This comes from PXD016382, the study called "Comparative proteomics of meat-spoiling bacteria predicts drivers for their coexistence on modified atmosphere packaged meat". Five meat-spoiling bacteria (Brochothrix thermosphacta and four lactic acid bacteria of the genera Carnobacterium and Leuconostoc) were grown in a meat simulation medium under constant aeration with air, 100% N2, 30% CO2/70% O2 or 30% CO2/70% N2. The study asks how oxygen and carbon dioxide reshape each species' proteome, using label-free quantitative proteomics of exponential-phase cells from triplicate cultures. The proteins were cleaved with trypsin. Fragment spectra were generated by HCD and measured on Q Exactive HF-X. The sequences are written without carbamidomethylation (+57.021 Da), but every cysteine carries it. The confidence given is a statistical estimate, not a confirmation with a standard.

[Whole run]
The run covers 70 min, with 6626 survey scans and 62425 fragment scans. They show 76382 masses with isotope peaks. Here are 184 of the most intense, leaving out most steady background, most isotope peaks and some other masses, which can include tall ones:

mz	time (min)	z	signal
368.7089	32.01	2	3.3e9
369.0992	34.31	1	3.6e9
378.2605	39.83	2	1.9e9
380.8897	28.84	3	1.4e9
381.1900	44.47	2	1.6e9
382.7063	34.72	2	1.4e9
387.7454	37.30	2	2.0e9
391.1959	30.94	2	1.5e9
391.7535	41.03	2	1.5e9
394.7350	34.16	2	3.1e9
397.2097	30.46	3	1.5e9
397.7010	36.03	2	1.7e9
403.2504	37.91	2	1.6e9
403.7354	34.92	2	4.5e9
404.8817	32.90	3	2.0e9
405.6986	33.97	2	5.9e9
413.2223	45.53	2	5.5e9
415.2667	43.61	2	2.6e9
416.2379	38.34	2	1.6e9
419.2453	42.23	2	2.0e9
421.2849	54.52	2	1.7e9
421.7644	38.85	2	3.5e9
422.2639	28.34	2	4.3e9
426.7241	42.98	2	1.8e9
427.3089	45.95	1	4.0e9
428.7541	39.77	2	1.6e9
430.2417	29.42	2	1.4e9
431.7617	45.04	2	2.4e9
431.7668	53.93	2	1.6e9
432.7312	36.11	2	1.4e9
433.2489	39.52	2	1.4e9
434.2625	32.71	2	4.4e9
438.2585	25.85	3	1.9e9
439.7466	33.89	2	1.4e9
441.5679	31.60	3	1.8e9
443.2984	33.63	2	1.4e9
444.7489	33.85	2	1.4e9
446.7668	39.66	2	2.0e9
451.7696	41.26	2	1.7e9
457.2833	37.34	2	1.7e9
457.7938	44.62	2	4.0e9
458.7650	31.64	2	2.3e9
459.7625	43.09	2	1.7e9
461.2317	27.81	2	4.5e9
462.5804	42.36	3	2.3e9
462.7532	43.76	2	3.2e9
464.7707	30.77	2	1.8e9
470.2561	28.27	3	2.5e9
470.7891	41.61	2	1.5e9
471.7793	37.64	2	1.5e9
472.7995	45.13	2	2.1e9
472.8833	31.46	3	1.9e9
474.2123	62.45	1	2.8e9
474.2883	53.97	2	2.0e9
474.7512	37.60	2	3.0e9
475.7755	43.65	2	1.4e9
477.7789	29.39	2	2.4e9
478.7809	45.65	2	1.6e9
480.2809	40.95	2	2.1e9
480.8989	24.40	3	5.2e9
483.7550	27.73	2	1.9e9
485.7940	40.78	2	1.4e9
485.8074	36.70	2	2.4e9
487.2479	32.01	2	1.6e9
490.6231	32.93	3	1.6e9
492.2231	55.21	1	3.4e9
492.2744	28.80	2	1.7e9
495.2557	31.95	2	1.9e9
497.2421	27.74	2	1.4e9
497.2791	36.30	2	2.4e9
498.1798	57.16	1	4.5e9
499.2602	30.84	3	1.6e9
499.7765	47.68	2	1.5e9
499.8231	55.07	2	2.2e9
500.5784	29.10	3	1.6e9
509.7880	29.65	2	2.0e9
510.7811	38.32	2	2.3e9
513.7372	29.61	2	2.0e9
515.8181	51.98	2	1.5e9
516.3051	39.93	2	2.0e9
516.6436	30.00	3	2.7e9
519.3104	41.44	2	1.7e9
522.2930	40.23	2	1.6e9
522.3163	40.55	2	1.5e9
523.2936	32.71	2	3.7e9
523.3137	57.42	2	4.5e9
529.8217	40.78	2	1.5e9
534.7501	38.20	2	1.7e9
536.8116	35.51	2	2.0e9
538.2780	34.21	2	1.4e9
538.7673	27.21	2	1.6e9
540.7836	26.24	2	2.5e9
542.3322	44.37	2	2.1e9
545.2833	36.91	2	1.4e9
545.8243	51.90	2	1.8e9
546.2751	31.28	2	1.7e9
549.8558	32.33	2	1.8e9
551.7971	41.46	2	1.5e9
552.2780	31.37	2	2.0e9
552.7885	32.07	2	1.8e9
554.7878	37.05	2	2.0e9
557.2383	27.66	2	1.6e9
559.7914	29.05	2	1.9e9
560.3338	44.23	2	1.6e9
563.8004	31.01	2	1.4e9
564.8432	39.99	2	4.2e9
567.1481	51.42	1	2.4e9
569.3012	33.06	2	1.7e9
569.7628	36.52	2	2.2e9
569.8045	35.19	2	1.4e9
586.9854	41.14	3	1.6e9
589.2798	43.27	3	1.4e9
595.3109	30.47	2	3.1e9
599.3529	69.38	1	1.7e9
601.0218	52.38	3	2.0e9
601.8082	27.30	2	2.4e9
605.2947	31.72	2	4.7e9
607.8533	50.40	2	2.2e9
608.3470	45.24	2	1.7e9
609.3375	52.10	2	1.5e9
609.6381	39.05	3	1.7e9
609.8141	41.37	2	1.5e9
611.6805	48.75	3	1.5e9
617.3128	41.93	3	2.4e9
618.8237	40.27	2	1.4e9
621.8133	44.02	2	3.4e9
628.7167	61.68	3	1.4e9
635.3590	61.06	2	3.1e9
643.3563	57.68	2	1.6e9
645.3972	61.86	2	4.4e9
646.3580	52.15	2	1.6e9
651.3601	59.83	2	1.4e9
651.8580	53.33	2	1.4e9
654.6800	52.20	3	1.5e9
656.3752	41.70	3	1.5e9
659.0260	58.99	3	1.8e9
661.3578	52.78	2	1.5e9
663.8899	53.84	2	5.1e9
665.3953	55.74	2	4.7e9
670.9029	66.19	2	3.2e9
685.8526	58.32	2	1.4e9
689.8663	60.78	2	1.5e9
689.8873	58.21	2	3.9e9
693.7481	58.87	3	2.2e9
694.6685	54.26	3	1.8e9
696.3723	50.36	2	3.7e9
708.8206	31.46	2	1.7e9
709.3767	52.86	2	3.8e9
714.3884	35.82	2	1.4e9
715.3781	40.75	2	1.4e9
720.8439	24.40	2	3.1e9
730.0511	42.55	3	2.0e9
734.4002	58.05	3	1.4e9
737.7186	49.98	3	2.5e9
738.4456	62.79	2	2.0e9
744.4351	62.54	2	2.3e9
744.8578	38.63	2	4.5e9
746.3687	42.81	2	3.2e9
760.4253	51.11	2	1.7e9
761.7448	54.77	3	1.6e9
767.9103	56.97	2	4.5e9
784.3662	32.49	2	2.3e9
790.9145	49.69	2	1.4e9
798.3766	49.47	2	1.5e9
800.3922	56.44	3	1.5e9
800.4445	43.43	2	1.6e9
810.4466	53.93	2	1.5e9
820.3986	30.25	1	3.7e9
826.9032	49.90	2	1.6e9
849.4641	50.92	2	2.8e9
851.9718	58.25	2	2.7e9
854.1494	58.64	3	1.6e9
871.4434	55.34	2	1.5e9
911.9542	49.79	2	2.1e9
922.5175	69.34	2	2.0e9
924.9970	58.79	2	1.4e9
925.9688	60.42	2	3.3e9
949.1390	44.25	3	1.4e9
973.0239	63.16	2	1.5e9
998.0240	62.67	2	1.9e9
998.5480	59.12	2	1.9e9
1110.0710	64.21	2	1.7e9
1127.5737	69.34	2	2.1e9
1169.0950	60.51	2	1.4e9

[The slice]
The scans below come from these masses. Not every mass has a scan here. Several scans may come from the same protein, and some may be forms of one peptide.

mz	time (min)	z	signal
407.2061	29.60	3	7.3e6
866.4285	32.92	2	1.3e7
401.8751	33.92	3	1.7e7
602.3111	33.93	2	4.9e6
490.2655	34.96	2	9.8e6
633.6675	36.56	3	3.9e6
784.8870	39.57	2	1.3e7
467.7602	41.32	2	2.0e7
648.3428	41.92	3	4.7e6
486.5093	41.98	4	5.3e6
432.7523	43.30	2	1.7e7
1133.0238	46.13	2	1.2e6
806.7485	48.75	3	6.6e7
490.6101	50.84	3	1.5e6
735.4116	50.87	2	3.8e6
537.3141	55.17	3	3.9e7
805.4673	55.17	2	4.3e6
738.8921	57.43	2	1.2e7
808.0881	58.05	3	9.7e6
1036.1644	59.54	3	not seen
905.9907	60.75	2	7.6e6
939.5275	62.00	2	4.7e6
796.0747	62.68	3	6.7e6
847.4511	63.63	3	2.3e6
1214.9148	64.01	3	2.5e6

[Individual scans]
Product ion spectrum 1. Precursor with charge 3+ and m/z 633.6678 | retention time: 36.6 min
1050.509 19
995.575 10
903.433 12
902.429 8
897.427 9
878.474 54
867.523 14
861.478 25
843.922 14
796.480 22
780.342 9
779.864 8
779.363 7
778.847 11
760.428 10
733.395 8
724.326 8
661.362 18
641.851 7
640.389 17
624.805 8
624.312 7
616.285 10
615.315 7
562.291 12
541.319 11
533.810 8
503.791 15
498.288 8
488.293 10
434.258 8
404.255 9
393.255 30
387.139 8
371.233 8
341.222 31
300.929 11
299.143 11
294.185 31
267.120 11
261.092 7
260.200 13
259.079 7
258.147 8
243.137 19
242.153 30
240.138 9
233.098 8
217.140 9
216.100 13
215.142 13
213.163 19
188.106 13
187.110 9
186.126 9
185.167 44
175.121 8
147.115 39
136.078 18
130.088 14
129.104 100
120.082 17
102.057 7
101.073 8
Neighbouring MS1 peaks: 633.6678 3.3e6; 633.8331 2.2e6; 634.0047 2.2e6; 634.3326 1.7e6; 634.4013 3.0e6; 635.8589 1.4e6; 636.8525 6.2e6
Ions assigned: 101.073 [imm(Q)], 102.057 [imm(E)], 129.104 [y1-H2O+], 130.088 [y1-NH3+], 147.115 [y1+], 185.167 [a2+], 213.163 [b2+], 240.138 [int(GSL-H2O)], 258.147 [int(GSL)], 260.200 [y2+], 404.255 [y4+], 434.258 [y9++], 498.288 [y11++], 533.810 [y12++], 541.319 [y5+], 640.389 [y6+], 641.851 [y14++], 796.480 [y8+], 843.922 [y17++], 867.523 [y9+], 995.575 [y11+]
Proposed sequence: IVEM[+15.9949]QSEAGAAGVVHGSLK
ID confidence: 99%
From: Pyruvate:ferredoxin (Flavodoxin) oxidoreductase (nifJ, A0AAW9JV02)

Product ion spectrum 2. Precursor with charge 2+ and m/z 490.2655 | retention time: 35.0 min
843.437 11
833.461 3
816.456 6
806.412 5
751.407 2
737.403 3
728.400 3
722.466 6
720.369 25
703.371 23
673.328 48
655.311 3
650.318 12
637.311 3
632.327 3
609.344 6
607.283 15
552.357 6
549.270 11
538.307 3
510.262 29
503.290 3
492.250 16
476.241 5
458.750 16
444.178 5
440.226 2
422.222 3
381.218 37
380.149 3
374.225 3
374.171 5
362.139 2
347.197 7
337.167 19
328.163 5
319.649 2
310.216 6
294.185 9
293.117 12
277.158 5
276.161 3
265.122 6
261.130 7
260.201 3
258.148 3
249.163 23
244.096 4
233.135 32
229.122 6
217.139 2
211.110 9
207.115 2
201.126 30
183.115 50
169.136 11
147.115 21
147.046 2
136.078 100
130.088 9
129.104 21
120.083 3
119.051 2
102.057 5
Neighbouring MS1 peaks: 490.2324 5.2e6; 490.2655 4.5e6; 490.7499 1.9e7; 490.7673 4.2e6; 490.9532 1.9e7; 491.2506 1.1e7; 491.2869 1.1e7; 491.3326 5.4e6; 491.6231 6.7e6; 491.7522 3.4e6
Ions assigned: 102.057 [imm(E)], 129.104 [y1-H2O+], 130.088 [y1-NH3+], 136.078 [imm(Y)], 147.115 [y1+], 249.163 [a2+], 260.201 [y2+], 277.158 [b2+], 444.178 [int(AENE)], 503.290 [y4+], 632.327 [y5+], 703.371 [y6+], 816.456 [y7+]
Proposed sequence: YLAENEIK
ID confidence: 99%
From: Pyruvate:ferredoxin (Flavodoxin) oxidoreductase (nifJ, A0AAW9JV02)

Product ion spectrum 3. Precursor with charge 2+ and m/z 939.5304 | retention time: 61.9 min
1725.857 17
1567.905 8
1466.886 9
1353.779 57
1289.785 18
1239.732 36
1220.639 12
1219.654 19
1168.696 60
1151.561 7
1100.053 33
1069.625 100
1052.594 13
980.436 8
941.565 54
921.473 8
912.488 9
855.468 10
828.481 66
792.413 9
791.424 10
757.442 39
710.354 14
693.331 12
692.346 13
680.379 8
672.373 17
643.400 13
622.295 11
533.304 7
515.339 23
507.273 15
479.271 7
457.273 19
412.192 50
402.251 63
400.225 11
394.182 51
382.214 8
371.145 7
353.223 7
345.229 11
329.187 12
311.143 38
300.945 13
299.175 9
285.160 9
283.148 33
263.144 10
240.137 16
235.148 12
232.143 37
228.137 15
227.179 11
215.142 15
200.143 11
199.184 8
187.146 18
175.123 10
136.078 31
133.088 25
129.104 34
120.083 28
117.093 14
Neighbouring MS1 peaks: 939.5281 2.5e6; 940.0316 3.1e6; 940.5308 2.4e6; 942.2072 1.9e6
Ions assigned: 120.083 [imm(F)], 136.078 [imm(Y)], 175.123 [y1+], 187.146 [int(TI-CO)], 200.143 [int(IN-CO)], 215.142 [int(TI)], 228.137 [int(IN)], 232.143 [y2+], 283.148 [a2+], 285.160 [int(NAV)], 299.175 [int(INA)], 311.143 [b2+], 329.187 [int(TIN)], 345.229 [y3+], 394.182 [b3-H2O+], 400.225 [int(TINA)], 402.251 [y4+], 412.192 [b3+], 515.339 [y5+], 622.295 [b5-NH3+], 643.400 [y6+], 692.346 [b6-H2O+], 693.331 [b6-NH3+], 710.354 [b6+], 757.442 [y7+], 791.424 [b7-H2O+], 828.481 [y8+], 941.565 [y9+], 1052.594 [y10-NH3+], 1069.625 [y10+], 1168.696 [y11+], 1239.732 [y12+], 1353.779 [y13+], 1567.905 [y15+]
Proposed sequence: FYTINAVQLANQIGLGR
ID confidence: 99%
From: Pyruvate:ferredoxin (Flavodoxin) oxidoreductase (nifJ, A0AAW9JV02)

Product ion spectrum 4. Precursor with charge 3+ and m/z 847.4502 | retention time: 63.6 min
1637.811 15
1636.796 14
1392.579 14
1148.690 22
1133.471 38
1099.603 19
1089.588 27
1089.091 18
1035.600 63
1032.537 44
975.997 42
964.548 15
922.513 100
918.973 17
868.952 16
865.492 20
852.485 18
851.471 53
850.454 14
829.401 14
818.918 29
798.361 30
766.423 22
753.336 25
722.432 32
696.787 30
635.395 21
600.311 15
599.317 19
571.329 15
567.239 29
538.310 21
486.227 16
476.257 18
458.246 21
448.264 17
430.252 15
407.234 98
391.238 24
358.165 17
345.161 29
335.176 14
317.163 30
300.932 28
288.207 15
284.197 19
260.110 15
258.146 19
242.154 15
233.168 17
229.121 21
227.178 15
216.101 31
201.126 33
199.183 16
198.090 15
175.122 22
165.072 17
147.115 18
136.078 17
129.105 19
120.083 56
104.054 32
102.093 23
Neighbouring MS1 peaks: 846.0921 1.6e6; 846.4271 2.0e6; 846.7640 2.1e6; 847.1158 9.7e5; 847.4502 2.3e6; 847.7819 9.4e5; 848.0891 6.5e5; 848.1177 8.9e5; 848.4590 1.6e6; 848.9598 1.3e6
Ions assigned: 104.054 [imm(M)], 120.083 [imm(F)], 129.105 [y1-H2O+], 136.078 [imm(Y)], 147.115 [y1+], 198.090 [b3-H2O+], 216.101 [b3+], 345.161 [b4-H2O+], 407.234 [y3+], 448.264 [a5+], 458.246 [b5-H2O+], 476.257 [b5+], 571.329 [b6-H2O+], 818.918 [y13++], 850.454 [y7+], 918.973 [y15++], 975.997 [y16++], 1032.537 [y17++], 1089.091 [y18++], 1089.588 [b10+]
Proposed sequence: GGTFLLNTVWDDEKLAQMLPYK with an M+1 precursor
ID confidence: 90%
From: Pyruvate:ferredoxin (Flavodoxin) oxidoreductase (nifJ, A0AAW9JV02)

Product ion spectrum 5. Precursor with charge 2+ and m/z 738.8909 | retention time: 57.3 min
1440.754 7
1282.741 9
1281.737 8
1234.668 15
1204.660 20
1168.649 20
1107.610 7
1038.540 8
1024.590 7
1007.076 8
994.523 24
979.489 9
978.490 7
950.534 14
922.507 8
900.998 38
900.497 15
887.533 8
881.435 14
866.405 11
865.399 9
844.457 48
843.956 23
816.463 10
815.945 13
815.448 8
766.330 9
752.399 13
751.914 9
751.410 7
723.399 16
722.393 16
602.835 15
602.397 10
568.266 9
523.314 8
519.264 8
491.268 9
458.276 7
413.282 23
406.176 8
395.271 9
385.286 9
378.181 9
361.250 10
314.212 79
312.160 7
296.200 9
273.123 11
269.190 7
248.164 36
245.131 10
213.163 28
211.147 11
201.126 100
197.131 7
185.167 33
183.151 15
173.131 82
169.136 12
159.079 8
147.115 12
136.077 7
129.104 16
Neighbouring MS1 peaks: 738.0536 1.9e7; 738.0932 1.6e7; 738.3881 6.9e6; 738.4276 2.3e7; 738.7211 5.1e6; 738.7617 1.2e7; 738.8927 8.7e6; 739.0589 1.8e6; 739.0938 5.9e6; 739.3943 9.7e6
Ions assigned: 129.104 [y1-H2O+], 136.077 [imm(Y)], 147.115 [y1+], 159.079 [b2+], 245.131 [a3+], 273.123 [b3+], 568.266 [y4+], 602.835 [y10++], 752.399 [y6+], 881.435 [y7+], 994.523 [y8+], 1107.610 [y9+], 1204.660 [y10+]
Proposed sequence: TGNPILEAIYEEK
ID confidence: 90%
From: Pyruvate:ferredoxin (Flavodoxin) oxidoreductase (nifJ, A0AAW9JV02)
Further peaks fit a co-eluting peptide: HDDMPIGVLPVDSIYTPVSR (3+, m/z 737.72): 458.276 [y4+], 722.393 [y6+], 766.330 [b7+], 865.399 [b8+], 922.507 [y8+], 978.490 [b9+]

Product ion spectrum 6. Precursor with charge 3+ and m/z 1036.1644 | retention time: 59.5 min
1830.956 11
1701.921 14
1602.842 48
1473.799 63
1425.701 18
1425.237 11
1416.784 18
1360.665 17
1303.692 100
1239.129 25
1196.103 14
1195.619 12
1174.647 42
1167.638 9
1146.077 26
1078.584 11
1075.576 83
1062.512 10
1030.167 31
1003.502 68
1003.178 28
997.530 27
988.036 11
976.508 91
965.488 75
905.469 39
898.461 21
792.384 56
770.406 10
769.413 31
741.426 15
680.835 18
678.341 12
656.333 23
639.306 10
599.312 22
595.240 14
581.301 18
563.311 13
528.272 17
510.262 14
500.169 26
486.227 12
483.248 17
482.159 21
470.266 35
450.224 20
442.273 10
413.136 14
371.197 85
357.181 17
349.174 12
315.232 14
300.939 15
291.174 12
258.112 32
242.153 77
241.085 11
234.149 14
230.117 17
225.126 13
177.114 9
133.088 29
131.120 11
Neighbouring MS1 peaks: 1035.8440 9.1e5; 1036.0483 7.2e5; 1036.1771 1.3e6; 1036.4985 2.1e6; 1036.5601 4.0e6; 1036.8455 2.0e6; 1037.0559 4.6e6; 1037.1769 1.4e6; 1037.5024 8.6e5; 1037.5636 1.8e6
Ions assigned: 230.117 [a2+], 241.085 [b2-NH3+], 258.112 [b2+], 413.136 [b4-NH3+], 483.248 [y9++], 500.169 [b5-NH3+], 510.262 [y4+], 581.301 [y5+], 792.384 [y15++], 965.488 [y9+], 1030.167 [precursor-H2O+++], 1062.512 [b21-H2O++], 1078.584 [y10+], 1146.077 [y22++], 1239.129 [y24++]
Proposed sequence: QEGDSLSVGTLIEHGMTSGEIPVGMAAYEK
ID confidence: 60%
From: Pyruvate:ferredoxin (Flavodoxin) oxidoreductase (nifJ, A0AAW9JV02), if the peptide is right

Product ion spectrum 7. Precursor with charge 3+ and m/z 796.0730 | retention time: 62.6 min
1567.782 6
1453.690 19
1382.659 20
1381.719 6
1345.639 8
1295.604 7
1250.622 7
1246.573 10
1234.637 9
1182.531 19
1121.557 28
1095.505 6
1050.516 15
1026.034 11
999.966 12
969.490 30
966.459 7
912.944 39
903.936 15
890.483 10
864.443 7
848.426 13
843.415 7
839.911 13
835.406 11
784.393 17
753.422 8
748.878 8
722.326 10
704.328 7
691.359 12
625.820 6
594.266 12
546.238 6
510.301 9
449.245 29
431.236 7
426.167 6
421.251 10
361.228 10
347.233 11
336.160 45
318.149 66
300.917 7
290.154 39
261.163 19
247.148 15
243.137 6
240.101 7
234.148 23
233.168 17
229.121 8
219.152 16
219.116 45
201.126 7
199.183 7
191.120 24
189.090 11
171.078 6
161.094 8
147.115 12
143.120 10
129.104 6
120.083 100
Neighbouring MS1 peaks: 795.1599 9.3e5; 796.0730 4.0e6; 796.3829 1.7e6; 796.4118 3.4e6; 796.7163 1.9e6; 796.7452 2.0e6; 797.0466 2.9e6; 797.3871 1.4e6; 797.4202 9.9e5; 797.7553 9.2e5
Ions assigned: 120.083 [imm(F)], 129.104 [y1-H2O+], 147.115 [y1+], 161.094 [a2+], 171.078 [b2-H2O+], 189.090 [b2+], 201.126 [int(LS)], 233.168 [int(FL-CO)], 234.148 [y2+], 243.137 [int(IE)], 261.163 [int(FL)], 318.149 [b3-H2O+], 336.160 [b3+], 347.233 [y3+], 421.251 [a4+], 431.236 [b4-H2O+], 449.245 [b4+], 510.301 [y4+], 691.359 [y12++], 748.878 [y13++], 753.422 [y7+], 784.393 [y14++], 839.911 [y15-NH3++], 848.426 [y15++], 890.483 [y8+], 903.936 [y16-H2O++], 912.944 [y16++], 969.490 [y17++], 1026.034 [y18++], 1050.516 [y9+], 1121.557 [y10+], 1234.637 [y11+], 1381.719 [y12+], 1567.782 [y14+]
Proposed sequence: STFLIEQADFIACHTAAYLSK
ID confidence: 99%
From: Pyruvate:ferredoxin (Flavodoxin) oxidoreductase (nifJ, A0AAW9JV02)

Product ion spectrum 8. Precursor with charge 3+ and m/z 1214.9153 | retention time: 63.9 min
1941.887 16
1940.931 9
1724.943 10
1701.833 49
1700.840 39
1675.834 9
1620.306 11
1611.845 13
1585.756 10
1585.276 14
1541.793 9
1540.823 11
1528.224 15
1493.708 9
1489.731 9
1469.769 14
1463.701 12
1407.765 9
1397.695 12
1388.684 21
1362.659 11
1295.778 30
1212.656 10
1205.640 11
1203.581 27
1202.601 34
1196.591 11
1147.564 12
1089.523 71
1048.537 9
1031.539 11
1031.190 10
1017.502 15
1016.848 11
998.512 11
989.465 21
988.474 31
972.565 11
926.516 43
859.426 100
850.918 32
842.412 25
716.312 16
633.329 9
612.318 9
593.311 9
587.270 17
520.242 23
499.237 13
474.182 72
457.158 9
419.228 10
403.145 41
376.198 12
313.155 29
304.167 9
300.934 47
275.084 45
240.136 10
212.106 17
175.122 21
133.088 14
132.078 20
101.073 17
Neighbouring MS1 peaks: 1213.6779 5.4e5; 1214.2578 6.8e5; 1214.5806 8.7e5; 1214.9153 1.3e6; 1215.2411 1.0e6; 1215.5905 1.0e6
Ions assigned: 101.073 [imm(Q)], 175.122 [y1+], 212.106 [int(PN)], 275.084 [b2+], 304.167 [y2+], 313.155 [int(PNT)], 403.145 [b3+], 457.158 [b4-NH3+], 474.182 [b4+], 499.237 [int(PNTW)], 520.242 [y4+], 587.270 [b5+], 612.318 [int(PNTWL)], 633.329 [y5+], 716.312 [b6+], 842.412 [y14-NH3++], 850.918 [y14++], 859.426 [y7+], 988.474 [y8+], 1089.523 [y9+], 1147.564 [y19++], 1202.601 [y10+], 1362.659 [y23++], 1388.684 [y11+], 1463.701 [y25++], 1489.731 [y12+], 1528.224 [y26++], 1585.756 [y13-H2O+], 1620.306 [y28++], 1700.840 [y14+], 1701.833 [y14+ isotope], 1941.887 [b17+]
Proposed sequence: NCQAIEMAAEMVHQ[+0.9840]VEVPNTWLTEPEISEER with an M+1 precursor
ID confidence: 90%
From: Pyruvate:ferredoxin (Flavodoxin) oxidoreductase (nifJ, A0AAW9JV02)

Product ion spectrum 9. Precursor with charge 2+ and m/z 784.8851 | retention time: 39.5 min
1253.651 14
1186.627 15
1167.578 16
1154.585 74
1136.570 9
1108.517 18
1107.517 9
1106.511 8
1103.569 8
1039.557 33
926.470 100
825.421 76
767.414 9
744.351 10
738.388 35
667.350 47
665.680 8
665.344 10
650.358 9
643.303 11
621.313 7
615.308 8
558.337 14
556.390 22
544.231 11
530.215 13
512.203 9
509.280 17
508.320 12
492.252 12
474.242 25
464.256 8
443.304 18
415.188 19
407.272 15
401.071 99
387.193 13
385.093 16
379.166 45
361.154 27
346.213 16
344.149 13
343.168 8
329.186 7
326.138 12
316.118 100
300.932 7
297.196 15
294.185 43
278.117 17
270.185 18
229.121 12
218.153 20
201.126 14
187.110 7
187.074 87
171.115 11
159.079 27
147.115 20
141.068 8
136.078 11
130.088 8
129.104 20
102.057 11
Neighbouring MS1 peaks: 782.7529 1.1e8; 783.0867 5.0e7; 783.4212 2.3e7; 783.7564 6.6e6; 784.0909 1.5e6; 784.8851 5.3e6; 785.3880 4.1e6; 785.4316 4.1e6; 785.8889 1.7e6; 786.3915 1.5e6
Ions assigned: 102.057 [imm(E)], 129.104 [y1-H2O+], 130.088 [y1-NH3+], 136.078 [imm(Y)], 147.115 [y1+], 159.079 [a2+], 187.074 [b2+], 201.126 [y2-NH3+], 218.153 [y2+], 229.121 [int(EV)], 316.118 [b3+], 326.138 [int(EVD-H2O)], 329.186 [y3-NH3+], 344.149 [int(EVD)], 346.213 [y3+], 387.193 [a4+], 415.188 [b4+], 492.252 [y4-NH3+], 509.280 [y4+], 512.203 [b5-H2O+], 530.215 [b5+], 615.308 [a6+], 643.303 [b6+], 667.350 [y6+], 738.388 [y7+], 744.351 [b7+], 825.421 [y8+], 926.470 [y9+], 1039.557 [y10+], 1136.570 [y11-H2O+], 1154.585 [y11+], 1253.651 [y12+]
Proposed sequence: GEEVDLTSAGTYQAK
ID confidence: 99%
From: Pyruvate:ferredoxin (Flavodoxin) oxidoreductase (nifJ, A0AAW9JV02)

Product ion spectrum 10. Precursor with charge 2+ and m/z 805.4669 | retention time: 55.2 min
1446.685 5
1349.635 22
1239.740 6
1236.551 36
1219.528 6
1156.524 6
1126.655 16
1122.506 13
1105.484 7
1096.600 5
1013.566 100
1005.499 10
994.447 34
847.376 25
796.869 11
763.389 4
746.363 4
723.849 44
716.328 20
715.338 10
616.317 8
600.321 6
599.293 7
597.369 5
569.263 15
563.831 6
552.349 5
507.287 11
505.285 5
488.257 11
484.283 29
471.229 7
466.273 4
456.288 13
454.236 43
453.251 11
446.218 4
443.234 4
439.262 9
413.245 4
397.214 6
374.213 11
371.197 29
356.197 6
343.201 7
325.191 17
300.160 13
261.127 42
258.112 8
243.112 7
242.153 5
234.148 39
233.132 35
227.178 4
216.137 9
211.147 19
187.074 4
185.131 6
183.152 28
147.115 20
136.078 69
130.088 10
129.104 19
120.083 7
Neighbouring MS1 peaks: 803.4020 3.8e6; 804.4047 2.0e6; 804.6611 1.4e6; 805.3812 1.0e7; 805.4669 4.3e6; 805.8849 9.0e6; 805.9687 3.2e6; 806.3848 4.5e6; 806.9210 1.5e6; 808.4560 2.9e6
Ions assigned: 120.083 [imm(F)], 185.131 [b2+], 242.153 [b3+], 258.112 [int(AGE)], 300.160 [int(GEL)], 343.201 [a4+], 371.197 [b4+], 413.245 [int(GELL)], 456.288 [a5+], 466.273 [b5-H2O+], 484.283 [b5+], 507.287 [y9++], 563.831 [y10++], 597.369 [b6+], 1013.566 [y9+], 1126.655 [y10+], 1239.740 [y11+]
Proposed sequence: IAGELLPTVFHVASR
ID confidence: 90%
From: Pyruvate:ferredoxin (Flavodoxin) oxidoreductase (nifJ, A0AAW9JV02)
Further peaks fit a co-eluting peptide: YPLNQFMFDGYSK (2+, m/z 805.38): 147.115 [y1+], 234.148 [y2+], 261.127 [b2+], 374.213 [b3+], 397.214 [y3+], 454.236 [y4+], 488.257 [b4+], 569.263 [y5+], 616.317 [b5+], 763.389 [b6+], 847.376 [y7+], 994.447 [y8+], 1122.506 [y9+], 1156.524 [b9+], 1236.551 [y10+], 1349.635 [y11+], 1446.685 [y12+]

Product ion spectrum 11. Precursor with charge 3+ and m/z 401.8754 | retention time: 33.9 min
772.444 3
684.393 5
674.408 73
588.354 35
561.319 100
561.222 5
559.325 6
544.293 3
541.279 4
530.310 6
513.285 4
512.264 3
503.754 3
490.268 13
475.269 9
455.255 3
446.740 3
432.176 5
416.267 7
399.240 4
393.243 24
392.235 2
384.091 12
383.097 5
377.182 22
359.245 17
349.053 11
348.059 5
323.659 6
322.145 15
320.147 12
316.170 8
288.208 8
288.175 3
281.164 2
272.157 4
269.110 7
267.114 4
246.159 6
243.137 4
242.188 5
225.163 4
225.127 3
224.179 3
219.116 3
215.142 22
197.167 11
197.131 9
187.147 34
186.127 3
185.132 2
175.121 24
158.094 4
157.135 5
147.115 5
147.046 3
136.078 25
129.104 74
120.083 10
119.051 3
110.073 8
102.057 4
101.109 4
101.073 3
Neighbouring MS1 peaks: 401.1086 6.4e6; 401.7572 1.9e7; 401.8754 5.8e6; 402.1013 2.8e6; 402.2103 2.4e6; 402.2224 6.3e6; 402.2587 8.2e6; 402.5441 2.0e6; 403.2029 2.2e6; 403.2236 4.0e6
Ions assigned: 101.073 [imm(Q)], 102.057 [imm(E)], 110.073 [imm(H)], 136.078 [imm(Y)], 158.094 [y1-NH3+], 175.121 [y1+], 288.208 [y2+], 399.240 [y3-NH3+], 416.267 [y3+], 432.176 [b3+], 446.740 [y7-NH3++], 455.255 [y7++], 512.264 [y8-NH3++], 513.285 [y4-NH3+], 530.310 [y4+], 561.222 [b4+], 772.444 [y6+]
Proposed sequence: YMHEINQLR
ID confidence: 99%
From: Pyruvate:ferredoxin (Flavodoxin) oxidoreductase (nifJ, A0AAW9JV02)

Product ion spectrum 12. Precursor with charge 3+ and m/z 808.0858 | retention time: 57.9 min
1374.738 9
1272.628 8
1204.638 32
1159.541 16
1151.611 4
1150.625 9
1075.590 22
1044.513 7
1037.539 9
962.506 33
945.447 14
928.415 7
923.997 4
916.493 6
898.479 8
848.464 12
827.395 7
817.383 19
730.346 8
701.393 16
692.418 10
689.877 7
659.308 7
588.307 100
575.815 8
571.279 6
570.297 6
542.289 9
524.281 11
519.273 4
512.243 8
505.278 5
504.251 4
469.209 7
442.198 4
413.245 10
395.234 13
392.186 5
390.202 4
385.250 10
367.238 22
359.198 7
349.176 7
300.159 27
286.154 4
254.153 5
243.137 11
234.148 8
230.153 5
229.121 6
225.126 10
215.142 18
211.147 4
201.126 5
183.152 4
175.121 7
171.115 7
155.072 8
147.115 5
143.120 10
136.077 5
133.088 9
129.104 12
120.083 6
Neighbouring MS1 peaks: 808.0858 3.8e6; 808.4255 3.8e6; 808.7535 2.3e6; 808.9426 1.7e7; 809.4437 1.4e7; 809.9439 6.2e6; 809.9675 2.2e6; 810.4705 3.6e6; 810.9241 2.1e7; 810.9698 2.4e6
Ions assigned: 120.083 [imm(F)], 129.104 [y1-H2O+], 136.077 [imm(Y)], 147.115 [y1+], 230.153 [b2+], 234.148 [y2+], 349.176 [y3+], 359.198 [b3+], 469.209 [int(PGAGGE)], 512.243 [y4+], 519.273 [b11++], 575.815 [b12++], 659.308 [y5+], 689.877 [b14++], 730.346 [y6+], 817.383 [y7+], 827.395 [b9+], 928.415 [y8-NH3+], 945.447 [y8+], 1037.539 [b11+], 1044.513 [y9+], 1150.625 [b12+], 1159.541 [y10+], 1272.628 [y11+]
Proposed sequence: TKEPGAGGEPLLLDVQSAFYDSK
ID confidence: 99%
From: Pyruvate:ferredoxin (Flavodoxin) oxidoreductase (nifJ, A0AAW9JV02)

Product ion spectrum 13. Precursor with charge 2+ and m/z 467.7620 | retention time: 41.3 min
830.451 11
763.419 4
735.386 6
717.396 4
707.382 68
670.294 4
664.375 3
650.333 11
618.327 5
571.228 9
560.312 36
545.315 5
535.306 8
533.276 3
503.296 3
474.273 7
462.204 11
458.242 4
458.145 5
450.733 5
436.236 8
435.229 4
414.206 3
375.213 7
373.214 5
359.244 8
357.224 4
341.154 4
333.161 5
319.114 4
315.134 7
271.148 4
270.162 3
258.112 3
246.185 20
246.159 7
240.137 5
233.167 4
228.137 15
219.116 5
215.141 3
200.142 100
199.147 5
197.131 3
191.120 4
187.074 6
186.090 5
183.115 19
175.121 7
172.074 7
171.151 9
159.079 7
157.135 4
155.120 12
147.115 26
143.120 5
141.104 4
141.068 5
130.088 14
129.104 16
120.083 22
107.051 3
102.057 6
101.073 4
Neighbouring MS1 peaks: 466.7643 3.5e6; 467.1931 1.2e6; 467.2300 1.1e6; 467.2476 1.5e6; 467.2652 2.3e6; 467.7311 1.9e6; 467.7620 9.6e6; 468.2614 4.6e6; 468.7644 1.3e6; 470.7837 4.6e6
Ions assigned: 101.073 [imm(Q)], 102.057 [imm(E)], 120.083 [imm(F)], 129.104 [y1-H2O+], 130.088 [y1-NH3+], 147.115 [y1+], 186.090 [int(GQ)], 200.142 [a2+], 228.137 [b2+], 246.185 [y2+], 258.112 [int(QE)], 315.134 [int(GQE)], 333.161 [int(FGQ)], 414.206 [int(GQEV)], 462.204 [int(FGQE)], 560.312 [y5+], 707.382 [y6+]
Proposed sequence: NLFGQEVK
ID confidence: 90%
From: Pyruvate:ferredoxin (Flavodoxin) oxidoreductase (nifJ, A0AAW9JV02)
Further peaks fit a co-eluting peptide: GNIDVFNR (2+, m/z 467.75): 172.074 [b2+], 175.121 [y1+], 436.236 [y3+], 535.306 [y4+], 650.333 [y5+], 763.419 [y6+]

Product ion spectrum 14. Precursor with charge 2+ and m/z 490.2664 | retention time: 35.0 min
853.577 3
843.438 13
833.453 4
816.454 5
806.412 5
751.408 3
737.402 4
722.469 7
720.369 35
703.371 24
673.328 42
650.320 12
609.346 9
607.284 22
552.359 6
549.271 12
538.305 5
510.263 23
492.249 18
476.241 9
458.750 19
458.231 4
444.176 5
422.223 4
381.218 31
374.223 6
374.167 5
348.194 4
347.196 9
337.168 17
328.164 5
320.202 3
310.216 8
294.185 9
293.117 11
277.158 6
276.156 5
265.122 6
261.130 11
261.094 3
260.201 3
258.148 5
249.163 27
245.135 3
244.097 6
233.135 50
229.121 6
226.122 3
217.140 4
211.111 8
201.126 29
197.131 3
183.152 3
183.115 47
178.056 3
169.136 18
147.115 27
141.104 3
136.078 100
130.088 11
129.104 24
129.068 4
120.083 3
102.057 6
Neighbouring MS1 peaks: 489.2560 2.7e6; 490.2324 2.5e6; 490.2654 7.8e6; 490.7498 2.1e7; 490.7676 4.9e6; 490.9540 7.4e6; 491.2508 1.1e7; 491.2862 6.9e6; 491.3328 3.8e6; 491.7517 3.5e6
Same precursor as scan 2 and at about the same time. Recurring here: that scan's b2+, y1+, y2+, y6+ and y7+.
Ions assigned: 102.057 [imm(E)], 129.104 [y1-H2O+], 130.088 [y1-NH3+], 136.078 [imm(Y)], 147.115 [y1+], 249.163 [a2+], 260.201 [y2+], 277.158 [b2+], 320.202 [a3+], 348.194 [b3+], 444.176 [int(AENE)], 703.371 [y6+], 816.454 [y7+]
Proposed sequence: YLAENEIK
ID confidence: 98%
From: Pyruvate:ferredoxin (Flavodoxin) oxidoreductase (nifJ, A0AAW9JV02)

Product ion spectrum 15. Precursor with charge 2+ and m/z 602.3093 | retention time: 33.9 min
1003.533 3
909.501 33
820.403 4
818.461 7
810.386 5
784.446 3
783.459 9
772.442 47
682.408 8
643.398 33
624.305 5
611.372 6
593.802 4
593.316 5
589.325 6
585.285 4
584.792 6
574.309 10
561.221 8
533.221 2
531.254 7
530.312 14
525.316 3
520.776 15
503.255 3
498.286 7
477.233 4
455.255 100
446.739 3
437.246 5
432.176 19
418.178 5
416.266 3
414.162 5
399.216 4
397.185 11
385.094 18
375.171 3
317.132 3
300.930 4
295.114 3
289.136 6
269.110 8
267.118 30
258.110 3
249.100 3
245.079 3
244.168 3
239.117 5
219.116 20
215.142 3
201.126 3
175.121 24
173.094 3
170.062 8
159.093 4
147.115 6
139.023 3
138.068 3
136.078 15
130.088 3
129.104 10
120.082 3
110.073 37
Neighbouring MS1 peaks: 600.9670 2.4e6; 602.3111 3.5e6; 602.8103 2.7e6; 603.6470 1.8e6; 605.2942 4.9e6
Same neutral mass as scan 11, in a different charge state and at about the same time. Recurring here: that scan's b3+, b4+, y1+, y3+, y4+, y6+ and y7++.
Ions assigned: 110.073 [imm(H)], 136.078 [imm(Y)], 175.121 [y1+], 267.118 [a2+], 269.110 [int(MH)], 295.114 [b2+], 414.162 [b3-H2O+], 416.266 [y3+], 432.176 [b3+], 446.739 [y7-NH3++], 455.255 [y7++], 520.776 [y8++], 530.312 [y4+], 533.221 [a4+], 561.221 [b4+], 643.398 [y5+], 772.442 [y6+], 909.501 [y7+]
Proposed sequence: YMHEINQLR
ID confidence: 99%
From: Pyruvate:ferredoxin (Flavodoxin) oxidoreductase (nifJ, A0AAW9JV02)

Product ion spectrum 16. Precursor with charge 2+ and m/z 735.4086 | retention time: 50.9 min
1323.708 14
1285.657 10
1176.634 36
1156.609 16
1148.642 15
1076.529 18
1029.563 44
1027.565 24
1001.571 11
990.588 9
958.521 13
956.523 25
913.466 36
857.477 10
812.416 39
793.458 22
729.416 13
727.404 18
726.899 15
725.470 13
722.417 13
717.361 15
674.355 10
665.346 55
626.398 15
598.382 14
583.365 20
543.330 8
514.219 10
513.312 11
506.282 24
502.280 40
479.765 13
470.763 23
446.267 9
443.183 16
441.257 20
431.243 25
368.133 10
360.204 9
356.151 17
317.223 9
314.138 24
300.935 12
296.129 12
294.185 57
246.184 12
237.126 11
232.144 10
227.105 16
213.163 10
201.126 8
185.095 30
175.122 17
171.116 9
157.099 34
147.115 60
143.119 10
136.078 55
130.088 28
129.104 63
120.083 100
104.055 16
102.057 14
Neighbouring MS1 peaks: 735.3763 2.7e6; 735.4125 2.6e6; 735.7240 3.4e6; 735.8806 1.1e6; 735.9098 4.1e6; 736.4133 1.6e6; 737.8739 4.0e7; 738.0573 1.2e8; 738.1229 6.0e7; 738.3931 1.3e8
Ions assigned: 104.055 [imm(M)], 120.083 [imm(F)], 129.104 [y1-H2O+], 130.088 [y1-NH3+], 147.115 [y1+], 294.185 [y2+], 441.257 [y3+], 470.763 [b8-H2O++], 479.765 [b8++], 506.282 [b9-H2O++], 598.382 [b5+], 726.899 [precursor-NH3++], 727.404 [precursor-NH3++ isotope], 729.416 [b6+], 857.477 [b7+], 958.521 [b8+], 1001.571 [a9+], 1029.563 [b9+], 1148.642 [a10+], 1176.634 [b10+], 1323.708 [b11+]
Proposed sequence: RINTIMQTAFFK
ID confidence: 99%
From: Pyruvate:ferredoxin (Flavodoxin) oxidoreductase (nifJ, A0AAW9JV02)
Further peaks fit a co-eluting peptide: VADKVLVGGGMTYTFYAAQGR (3+, m/z 735.39): 171.116 [b2+], 175.122 [y1+], 232.144 [y2+], 360.204 [y3+], 431.243 [y4+], 502.280 [y5+], 513.312 [b5+], 626.398 [b6+], 665.346 [y6+], 725.470 [b7+], 812.416 [y7+], 913.466 [y8+], 1076.529 [y9+]

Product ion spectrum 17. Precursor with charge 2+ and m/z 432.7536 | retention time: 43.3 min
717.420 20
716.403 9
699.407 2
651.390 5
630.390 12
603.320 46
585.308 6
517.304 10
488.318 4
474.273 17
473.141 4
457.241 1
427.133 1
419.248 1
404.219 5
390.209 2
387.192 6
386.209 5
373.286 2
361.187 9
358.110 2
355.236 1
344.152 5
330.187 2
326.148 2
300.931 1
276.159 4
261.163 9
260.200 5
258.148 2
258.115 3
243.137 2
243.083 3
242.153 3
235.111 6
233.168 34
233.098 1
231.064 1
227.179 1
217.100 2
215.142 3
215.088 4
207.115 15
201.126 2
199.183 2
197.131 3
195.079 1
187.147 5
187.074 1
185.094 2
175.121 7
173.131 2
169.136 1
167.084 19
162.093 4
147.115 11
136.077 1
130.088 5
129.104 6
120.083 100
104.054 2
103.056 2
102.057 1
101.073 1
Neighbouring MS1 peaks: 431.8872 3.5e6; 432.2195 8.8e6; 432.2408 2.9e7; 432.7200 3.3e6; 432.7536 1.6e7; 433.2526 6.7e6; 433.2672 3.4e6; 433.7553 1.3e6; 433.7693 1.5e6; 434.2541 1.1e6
Ions assigned: 101.073 [imm(Q)], 102.057 [imm(E)], 120.083 [imm(F)], 129.104 [y1-H2O+], 130.088 [y1-NH3+], 147.115 [y1+], 173.131 [int(SL-CO)], 199.183 [int(LI-CO)], 201.126 [int(SL)], 207.115 [a2+], 217.100 [b2-H2O+], 227.179 [int(LI)], 235.111 [b2+], 242.153 [int(IQ)], 258.148 [y2-H2O+], 276.159 [y2+], 330.187 [b3-H2O+], 355.236 [int(LIQ)], 386.209 [y3-H2O+], 387.192 [y3-NH3+], 404.219 [y3+], 517.304 [y4+], 630.390 [y5+], 699.407 [y6-H2O+], 717.420 [y6+]
Proposed sequence: FSLIQEK
ID confidence: 90%
From: Pyruvate:ferredoxin (Flavodoxin) oxidoreductase (nifJ, A0AAW9JV02)
Further peaks fit a co-eluting peptide: FLEIGER (2+, m/z 432.24): 175.121 [y1+], 261.163 [b2+], 361.187 [y3+], 390.209 [b3+], 474.273 [y4+], 603.320 [y5+], 716.403 [y6+]

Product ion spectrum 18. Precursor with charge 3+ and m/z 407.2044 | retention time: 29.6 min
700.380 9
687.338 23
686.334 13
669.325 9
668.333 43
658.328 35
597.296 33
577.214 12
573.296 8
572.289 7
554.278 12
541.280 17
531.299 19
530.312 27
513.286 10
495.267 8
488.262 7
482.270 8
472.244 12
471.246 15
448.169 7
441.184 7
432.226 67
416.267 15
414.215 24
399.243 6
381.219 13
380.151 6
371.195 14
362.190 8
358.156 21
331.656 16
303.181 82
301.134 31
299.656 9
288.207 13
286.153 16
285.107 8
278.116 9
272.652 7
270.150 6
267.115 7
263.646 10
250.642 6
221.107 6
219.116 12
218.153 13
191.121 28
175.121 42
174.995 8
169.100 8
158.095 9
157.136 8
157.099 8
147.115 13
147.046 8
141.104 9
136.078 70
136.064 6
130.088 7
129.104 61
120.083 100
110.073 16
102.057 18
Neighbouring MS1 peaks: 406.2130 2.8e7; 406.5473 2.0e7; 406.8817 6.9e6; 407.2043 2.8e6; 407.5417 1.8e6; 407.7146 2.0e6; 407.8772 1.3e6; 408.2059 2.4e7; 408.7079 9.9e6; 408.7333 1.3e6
Against scan 11, the neutral mass is about 15.99 Da heavier. Shared peaks include scan 11's y1+, y2+, y3+ and y4+. Shifted by that mass: that scan's b3+ to 448.169, b4+ to 577.214.
Ions assigned: 102.057 [imm(E)], 110.073 [imm(H)], 136.078 [imm(Y)], 158.095 [y1-NH3+], 175.121 [y1+], 288.207 [y2+], 399.243 [y3-NH3+], 416.267 [y3+], 448.169 [b3+], 513.286 [y4-NH3+], 530.312 [y4+], 577.214 [b4+]
Proposed sequence: YM[+15.9949]HEINQLR
ID confidence: 90%
From: Pyruvate:ferredoxin (Flavodoxin) oxidoreductase (nifJ, A0AAW9JV02)
Further peaks fit a co-eluting peptide: YHGLTNVEQR (3+, m/z 406.21): 301.134 [b2+], 303.181 [y2+], 358.156 [b3+], 432.226 [y3+], 531.299 [y4+], 572.289 [b5+], 686.334 [b6+]

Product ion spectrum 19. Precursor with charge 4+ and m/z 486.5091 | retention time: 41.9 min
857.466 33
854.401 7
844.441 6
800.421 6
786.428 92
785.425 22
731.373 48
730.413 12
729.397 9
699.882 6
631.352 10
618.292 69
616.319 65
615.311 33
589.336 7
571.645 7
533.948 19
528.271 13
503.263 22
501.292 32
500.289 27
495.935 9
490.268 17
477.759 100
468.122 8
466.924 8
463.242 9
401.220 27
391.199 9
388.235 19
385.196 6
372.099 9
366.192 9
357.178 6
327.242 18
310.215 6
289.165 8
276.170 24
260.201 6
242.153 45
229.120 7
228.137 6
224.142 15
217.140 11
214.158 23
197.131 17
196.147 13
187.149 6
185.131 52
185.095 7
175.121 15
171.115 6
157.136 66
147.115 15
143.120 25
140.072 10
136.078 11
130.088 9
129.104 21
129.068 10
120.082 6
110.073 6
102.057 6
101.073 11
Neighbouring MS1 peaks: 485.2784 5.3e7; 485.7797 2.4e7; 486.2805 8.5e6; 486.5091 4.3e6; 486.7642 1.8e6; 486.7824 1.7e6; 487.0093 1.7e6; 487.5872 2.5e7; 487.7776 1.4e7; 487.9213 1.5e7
Ions assigned: 102.057 [a1+], 110.073 [imm(H)], 129.104 [y1-H2O+], 130.088 [y1-NH3+], 136.078 [imm(Y)], 147.115 [y1+], 466.924 [y11+++], 495.935 [y12+++], 533.948 [y13+++], 571.645 [y14+++], 615.311 [b10++], 631.352 [y10++], 699.882 [y11++], 800.421 [y13++]
Proposed sequence: ETINSHYDRLPEIVEK
ID confidence: 90%
From: Pyruvate:ferredoxin (Flavodoxin) oxidoreductase (nifJ, A0AAW9JV02)
Further peaks fit a co-eluting peptide: LAGIDVPER (2+, m/z 485.28): 175.121 [y1+], 185.131 [b2+], 242.153 [b3+], 401.220 [y3+], 500.289 [y4+], 785.425 [y7+]

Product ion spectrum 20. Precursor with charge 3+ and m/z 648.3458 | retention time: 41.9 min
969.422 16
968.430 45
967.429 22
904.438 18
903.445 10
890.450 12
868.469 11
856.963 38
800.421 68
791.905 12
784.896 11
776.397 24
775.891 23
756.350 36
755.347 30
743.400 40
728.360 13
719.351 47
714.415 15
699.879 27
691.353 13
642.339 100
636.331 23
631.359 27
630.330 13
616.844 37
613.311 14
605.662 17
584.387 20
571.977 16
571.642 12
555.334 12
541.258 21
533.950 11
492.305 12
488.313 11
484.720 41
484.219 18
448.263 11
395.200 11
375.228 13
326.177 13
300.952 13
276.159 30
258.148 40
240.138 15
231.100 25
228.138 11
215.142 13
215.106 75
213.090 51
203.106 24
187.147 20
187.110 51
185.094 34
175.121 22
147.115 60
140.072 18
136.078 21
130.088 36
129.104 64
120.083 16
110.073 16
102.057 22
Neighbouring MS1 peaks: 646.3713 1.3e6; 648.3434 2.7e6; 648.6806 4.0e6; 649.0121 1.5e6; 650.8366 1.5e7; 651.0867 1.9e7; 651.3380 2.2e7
The same neutral mass as scan 19, in a different charge state and at about the same time. Recurring here: scan 19's y1+, y10++, y11++, y13++, y13+++ and y14+++.
Ions assigned: 102.057 [a1+], 110.073 [imm(H)], 129.104 [y1-H2O+], 130.088 [y1-NH3+], 136.078 [imm(Y)], 147.115 [y1+], 187.147 [int(TI-CO)], 203.106 [a2+], 213.090 [b2-H2O+], 215.142 [int(TI)], 228.138 [int(IN)], 231.100 [b2+], 258.148 [y2-H2O+], 276.159 [y2+], 326.177 [b3-H2O+], 375.228 [y3+], 488.313 [y4+], 492.305 [y8++], 533.950 [y13+++], 571.642 [y14+++], 571.977 [y14+++ isotope], 631.359 [y10++], 642.339 [precursor-H2O+++], 699.879 [y11++], 714.415 [y6+], 719.351 [b12-H2O++], 728.360 [b12++], 743.400 [y12++], 775.891 [b13-H2O++], 776.397 [b13-NH3++], 784.896 [b13++], 791.905 [y13-NH3++], 800.421 [y13++], 856.963 [y14++], 890.450 [b15-NH3++]
Proposed sequence: ETINSHYDRLPEIVEK
ID confidence: 99%
From: Pyruvate:ferredoxin (Flavodoxin) oxidoreductase (nifJ, A0AAW9JV02)

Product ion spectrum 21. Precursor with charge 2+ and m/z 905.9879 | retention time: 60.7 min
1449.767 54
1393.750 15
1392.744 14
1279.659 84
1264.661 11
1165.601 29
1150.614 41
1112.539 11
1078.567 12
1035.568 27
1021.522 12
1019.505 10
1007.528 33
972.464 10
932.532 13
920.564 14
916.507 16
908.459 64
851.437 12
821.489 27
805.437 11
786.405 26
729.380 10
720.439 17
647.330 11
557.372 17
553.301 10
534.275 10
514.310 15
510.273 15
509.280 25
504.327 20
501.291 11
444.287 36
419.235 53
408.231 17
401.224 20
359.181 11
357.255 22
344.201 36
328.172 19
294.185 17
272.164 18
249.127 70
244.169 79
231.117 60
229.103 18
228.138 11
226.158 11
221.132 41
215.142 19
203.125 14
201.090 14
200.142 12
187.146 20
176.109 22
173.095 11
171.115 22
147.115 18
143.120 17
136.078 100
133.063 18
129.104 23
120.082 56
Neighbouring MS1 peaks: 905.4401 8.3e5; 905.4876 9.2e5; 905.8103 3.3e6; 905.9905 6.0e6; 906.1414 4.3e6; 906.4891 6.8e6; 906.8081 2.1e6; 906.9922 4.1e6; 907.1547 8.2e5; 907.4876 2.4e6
Ions assigned: 120.082 [imm(F)], 129.104 [y1-H2O+], 136.078 [imm(Y)], 143.120 [int(IG-CO)], 147.115 [y1+], 171.115 [int(IG)], 187.146 [int(TI-CO)], 215.142 [int(TI)], 221.132 [a2+], 226.158 [y2-H2O+], 231.117 [b2-H2O+], 244.169 [y2+], 249.127 [b2+], 272.164 [int(TIG)], 344.201 [b3-H2O+], 357.255 [y3+], 401.224 [b4-H2O+], 419.235 [b4+], 444.287 [y4+], 514.310 [b5-H2O+], 557.372 [y5+], 720.439 [y6+], 821.489 [y7+], 920.564 [y8+], 1150.614 [y10+], 1279.659 [y11+], 1392.744 [y12+], 1393.750 [y12+ isotope], 1449.767 [y13+]
Proposed sequence: FTIGIEDDVTYLSLPK
ID confidence: 99%
From: Pyruvate:ferredoxin (Flavodoxin) oxidoreductase (nifJ, A0AAW9JV02)

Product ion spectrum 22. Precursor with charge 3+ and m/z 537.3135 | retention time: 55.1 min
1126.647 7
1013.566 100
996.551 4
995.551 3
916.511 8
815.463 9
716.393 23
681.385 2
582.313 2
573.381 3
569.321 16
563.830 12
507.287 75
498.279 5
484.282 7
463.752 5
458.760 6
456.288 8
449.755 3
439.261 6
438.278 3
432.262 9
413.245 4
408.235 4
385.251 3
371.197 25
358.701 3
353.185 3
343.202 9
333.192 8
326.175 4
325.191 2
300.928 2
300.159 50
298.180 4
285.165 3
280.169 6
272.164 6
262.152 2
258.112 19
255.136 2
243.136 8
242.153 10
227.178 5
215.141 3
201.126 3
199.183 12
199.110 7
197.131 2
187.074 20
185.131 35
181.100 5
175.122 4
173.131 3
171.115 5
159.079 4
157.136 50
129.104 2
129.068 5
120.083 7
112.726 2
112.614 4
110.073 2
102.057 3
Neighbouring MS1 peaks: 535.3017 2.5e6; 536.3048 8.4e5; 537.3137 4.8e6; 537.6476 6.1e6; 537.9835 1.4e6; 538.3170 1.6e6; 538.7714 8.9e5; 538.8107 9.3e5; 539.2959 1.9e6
Same neutral mass as scan 10, in a different charge state and at about the same time. Recurring here: that scan's b2+, b3+, b4+, b5+, y9+, y9++, y10+ and y10++.
Ions assigned: 102.057 [imm(E)], 110.073 [imm(H)], 120.083 [imm(F)], 129.068 [int(AG)], 157.136 [a2+], 159.079 [int(AS)], 171.115 [int(VA)], 173.131 [int(TV-CO)], 175.122 [y1+], 181.100 [int(PT-H2O)], 185.131 [b2+], 187.074 [int(GE)], 199.110 [int(PT)], 199.183 [int(LL-CO)], 201.126 [int(TV)], 215.141 [int(EL-CO)], 227.178 [int(LL)], 242.153 [b3+], 243.136 [int(EL)], 258.112 [int(AGE)], 262.152 [y2+], 280.169 [int(PTV-H2O)], 285.165 [y5++], 298.180 [int(PTV)], 300.159 [int(GEL)], 333.192 [y3+], 343.202 [a4+], 353.185 [b4-H2O+], 358.701 [y6++], 371.197 [b4+], 408.235 [y7++], 413.245 [int(GELL)], 432.262 [y4+], 449.755 [y8-H2O++], 456.288 [a5+], 458.760 [y8++], 484.282 [b5+], 498.279 [y9-H2O++], 507.287 [y9++], 563.830 [y10++], 569.321 [y5+], 582.313 [int(PTVFH)], 681.385 [int(PTVFHV)], 716.393 [y6+], 815.463 [y7+], 916.511 [y8+], 995.551 [y9-H2O+], 1013.566 [y9+], 1126.647 [y10+]
Proposed sequence: IAGELLPTVFHVASR
ID confidence: 99%
From: Pyruvate:ferredoxin (Flavodoxin) oxidoreductase (nifJ, A0AAW9JV02)

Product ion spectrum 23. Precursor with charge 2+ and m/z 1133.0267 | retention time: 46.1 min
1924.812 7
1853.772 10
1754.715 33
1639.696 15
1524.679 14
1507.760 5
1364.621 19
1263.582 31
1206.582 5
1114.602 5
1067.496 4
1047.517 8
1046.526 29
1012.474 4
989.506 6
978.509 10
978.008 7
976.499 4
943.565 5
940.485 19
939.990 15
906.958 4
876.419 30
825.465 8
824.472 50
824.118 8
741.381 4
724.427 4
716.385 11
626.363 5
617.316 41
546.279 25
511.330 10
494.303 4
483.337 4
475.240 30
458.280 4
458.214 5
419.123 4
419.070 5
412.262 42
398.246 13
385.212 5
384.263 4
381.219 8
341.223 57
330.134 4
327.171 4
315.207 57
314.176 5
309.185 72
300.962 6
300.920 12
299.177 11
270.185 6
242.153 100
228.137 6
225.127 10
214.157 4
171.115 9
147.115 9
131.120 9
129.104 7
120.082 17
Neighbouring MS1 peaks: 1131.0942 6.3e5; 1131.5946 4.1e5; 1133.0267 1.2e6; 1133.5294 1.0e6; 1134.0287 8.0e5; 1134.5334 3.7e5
Ions assigned: 129.104 [y1-H2O+], 147.115 [y1+], 171.115 [int(VA)], 214.157 [a2+], 225.127 [b2-NH3+], 228.137 [int(QV)], 242.153 [b2+], 270.185 [int(VAV)], 299.177 [int(QVA)], 315.207 [y3+], 330.134 [int(VDD)], 341.223 [b3+], 384.263 [a4+], 385.212 [int(VAVD)], 398.246 [int(QVAV)], 412.262 [b4+], 458.214 [y4-NH3+], 475.240 [y4+], 483.337 [a5+], 494.303 [b5-NH3+], 511.330 [b5+], 546.279 [y5+], 617.316 [y6+], 626.363 [b6+], 716.385 [y7+], 741.381 [b7+], 876.419 [y8+], 989.506 [y9+], 1046.526 [y10+], 1263.582 [y12+], 1364.621 [y13+], 1524.679 [y14+], 1639.696 [y15+], 1754.715 [y16+], 1853.772 [y17+], 1924.812 [y18+]
Proposed sequence: IQVAVDDCTGCGLCVAACPAK
ID confidence: 99%
From: Pyruvate:ferredoxin (Flavodoxin) oxidoreductase (nifJ, A0AAW9JV02)

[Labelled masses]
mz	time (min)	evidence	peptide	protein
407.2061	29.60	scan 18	YM[+15.9949]HEINQLR	nifJ
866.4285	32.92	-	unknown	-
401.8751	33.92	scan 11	YMHEINQLR	nifJ
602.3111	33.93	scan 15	YMHEINQLR	nifJ
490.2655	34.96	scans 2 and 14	YLAENEIK	nifJ
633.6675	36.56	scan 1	IVEM[+15.9949]QSEAGAAGVVHGSLK	nifJ
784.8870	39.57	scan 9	GEEVDLTSAGTYQAK	nifJ
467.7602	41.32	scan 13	NLFGQEVK	nifJ
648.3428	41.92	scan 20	ETINSHYDRLPEIVEK	nifJ
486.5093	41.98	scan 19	ETINSHYDRLPEIVEK	nifJ
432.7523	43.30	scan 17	FSLIQEK	nifJ
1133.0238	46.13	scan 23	IQVAVDDCTGCGLCVAACPAK	nifJ
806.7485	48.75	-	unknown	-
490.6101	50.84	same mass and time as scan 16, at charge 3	RINTIMQTAFFK	nifJ
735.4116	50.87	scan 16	RINTIMQTAFFK	nifJ
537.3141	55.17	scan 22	IAGELLPTVFHVASR	nifJ
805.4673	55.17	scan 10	IAGELLPTVFHVASR	nifJ
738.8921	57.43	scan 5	TGNPILEAIYEEK	nifJ
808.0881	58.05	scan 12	TKEPGAGGEPLLLDVQSAFYDSK	nifJ
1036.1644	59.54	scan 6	QEGDSLSVGTLIEHGMTSGEIPVGMAAYEK (uncertain)	nifJ, if the peptide is right
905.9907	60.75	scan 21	FTIGIEDDVTYLSLPK	nifJ
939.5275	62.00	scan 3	FYTINAVQLANQIGLGR	nifJ
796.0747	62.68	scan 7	STFLIEQADFIACHTAAYLSK	nifJ
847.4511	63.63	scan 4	GGTFLLNTVWDDEKLAQMLPYK with an M+1 precursor	nifJ
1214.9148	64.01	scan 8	NCQAIEMAAEMVHQ[+0.9840]VEVPNTWLTEPEISEER with an M+1 precursor	nifJ

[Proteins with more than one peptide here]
- Scans 1, 2, 3, 4, 5, 7, 8, 9, 10, 11, 12, 13, 14, 15, 16, 17, 18, 19, 20, 21, 22 and 23: 17 peptides of Pyruvate:ferredoxin (Flavodoxin) oxidoreductase (nifJ, A0AAW9JV02). These scans cover residues 49-75, 99-113, 229-253, 329-351, 390-420, 476-496, 506-527, 531-567, 600-630, 740-760 and 934-953 of its 1185 residues. Scan 6 may belong here too.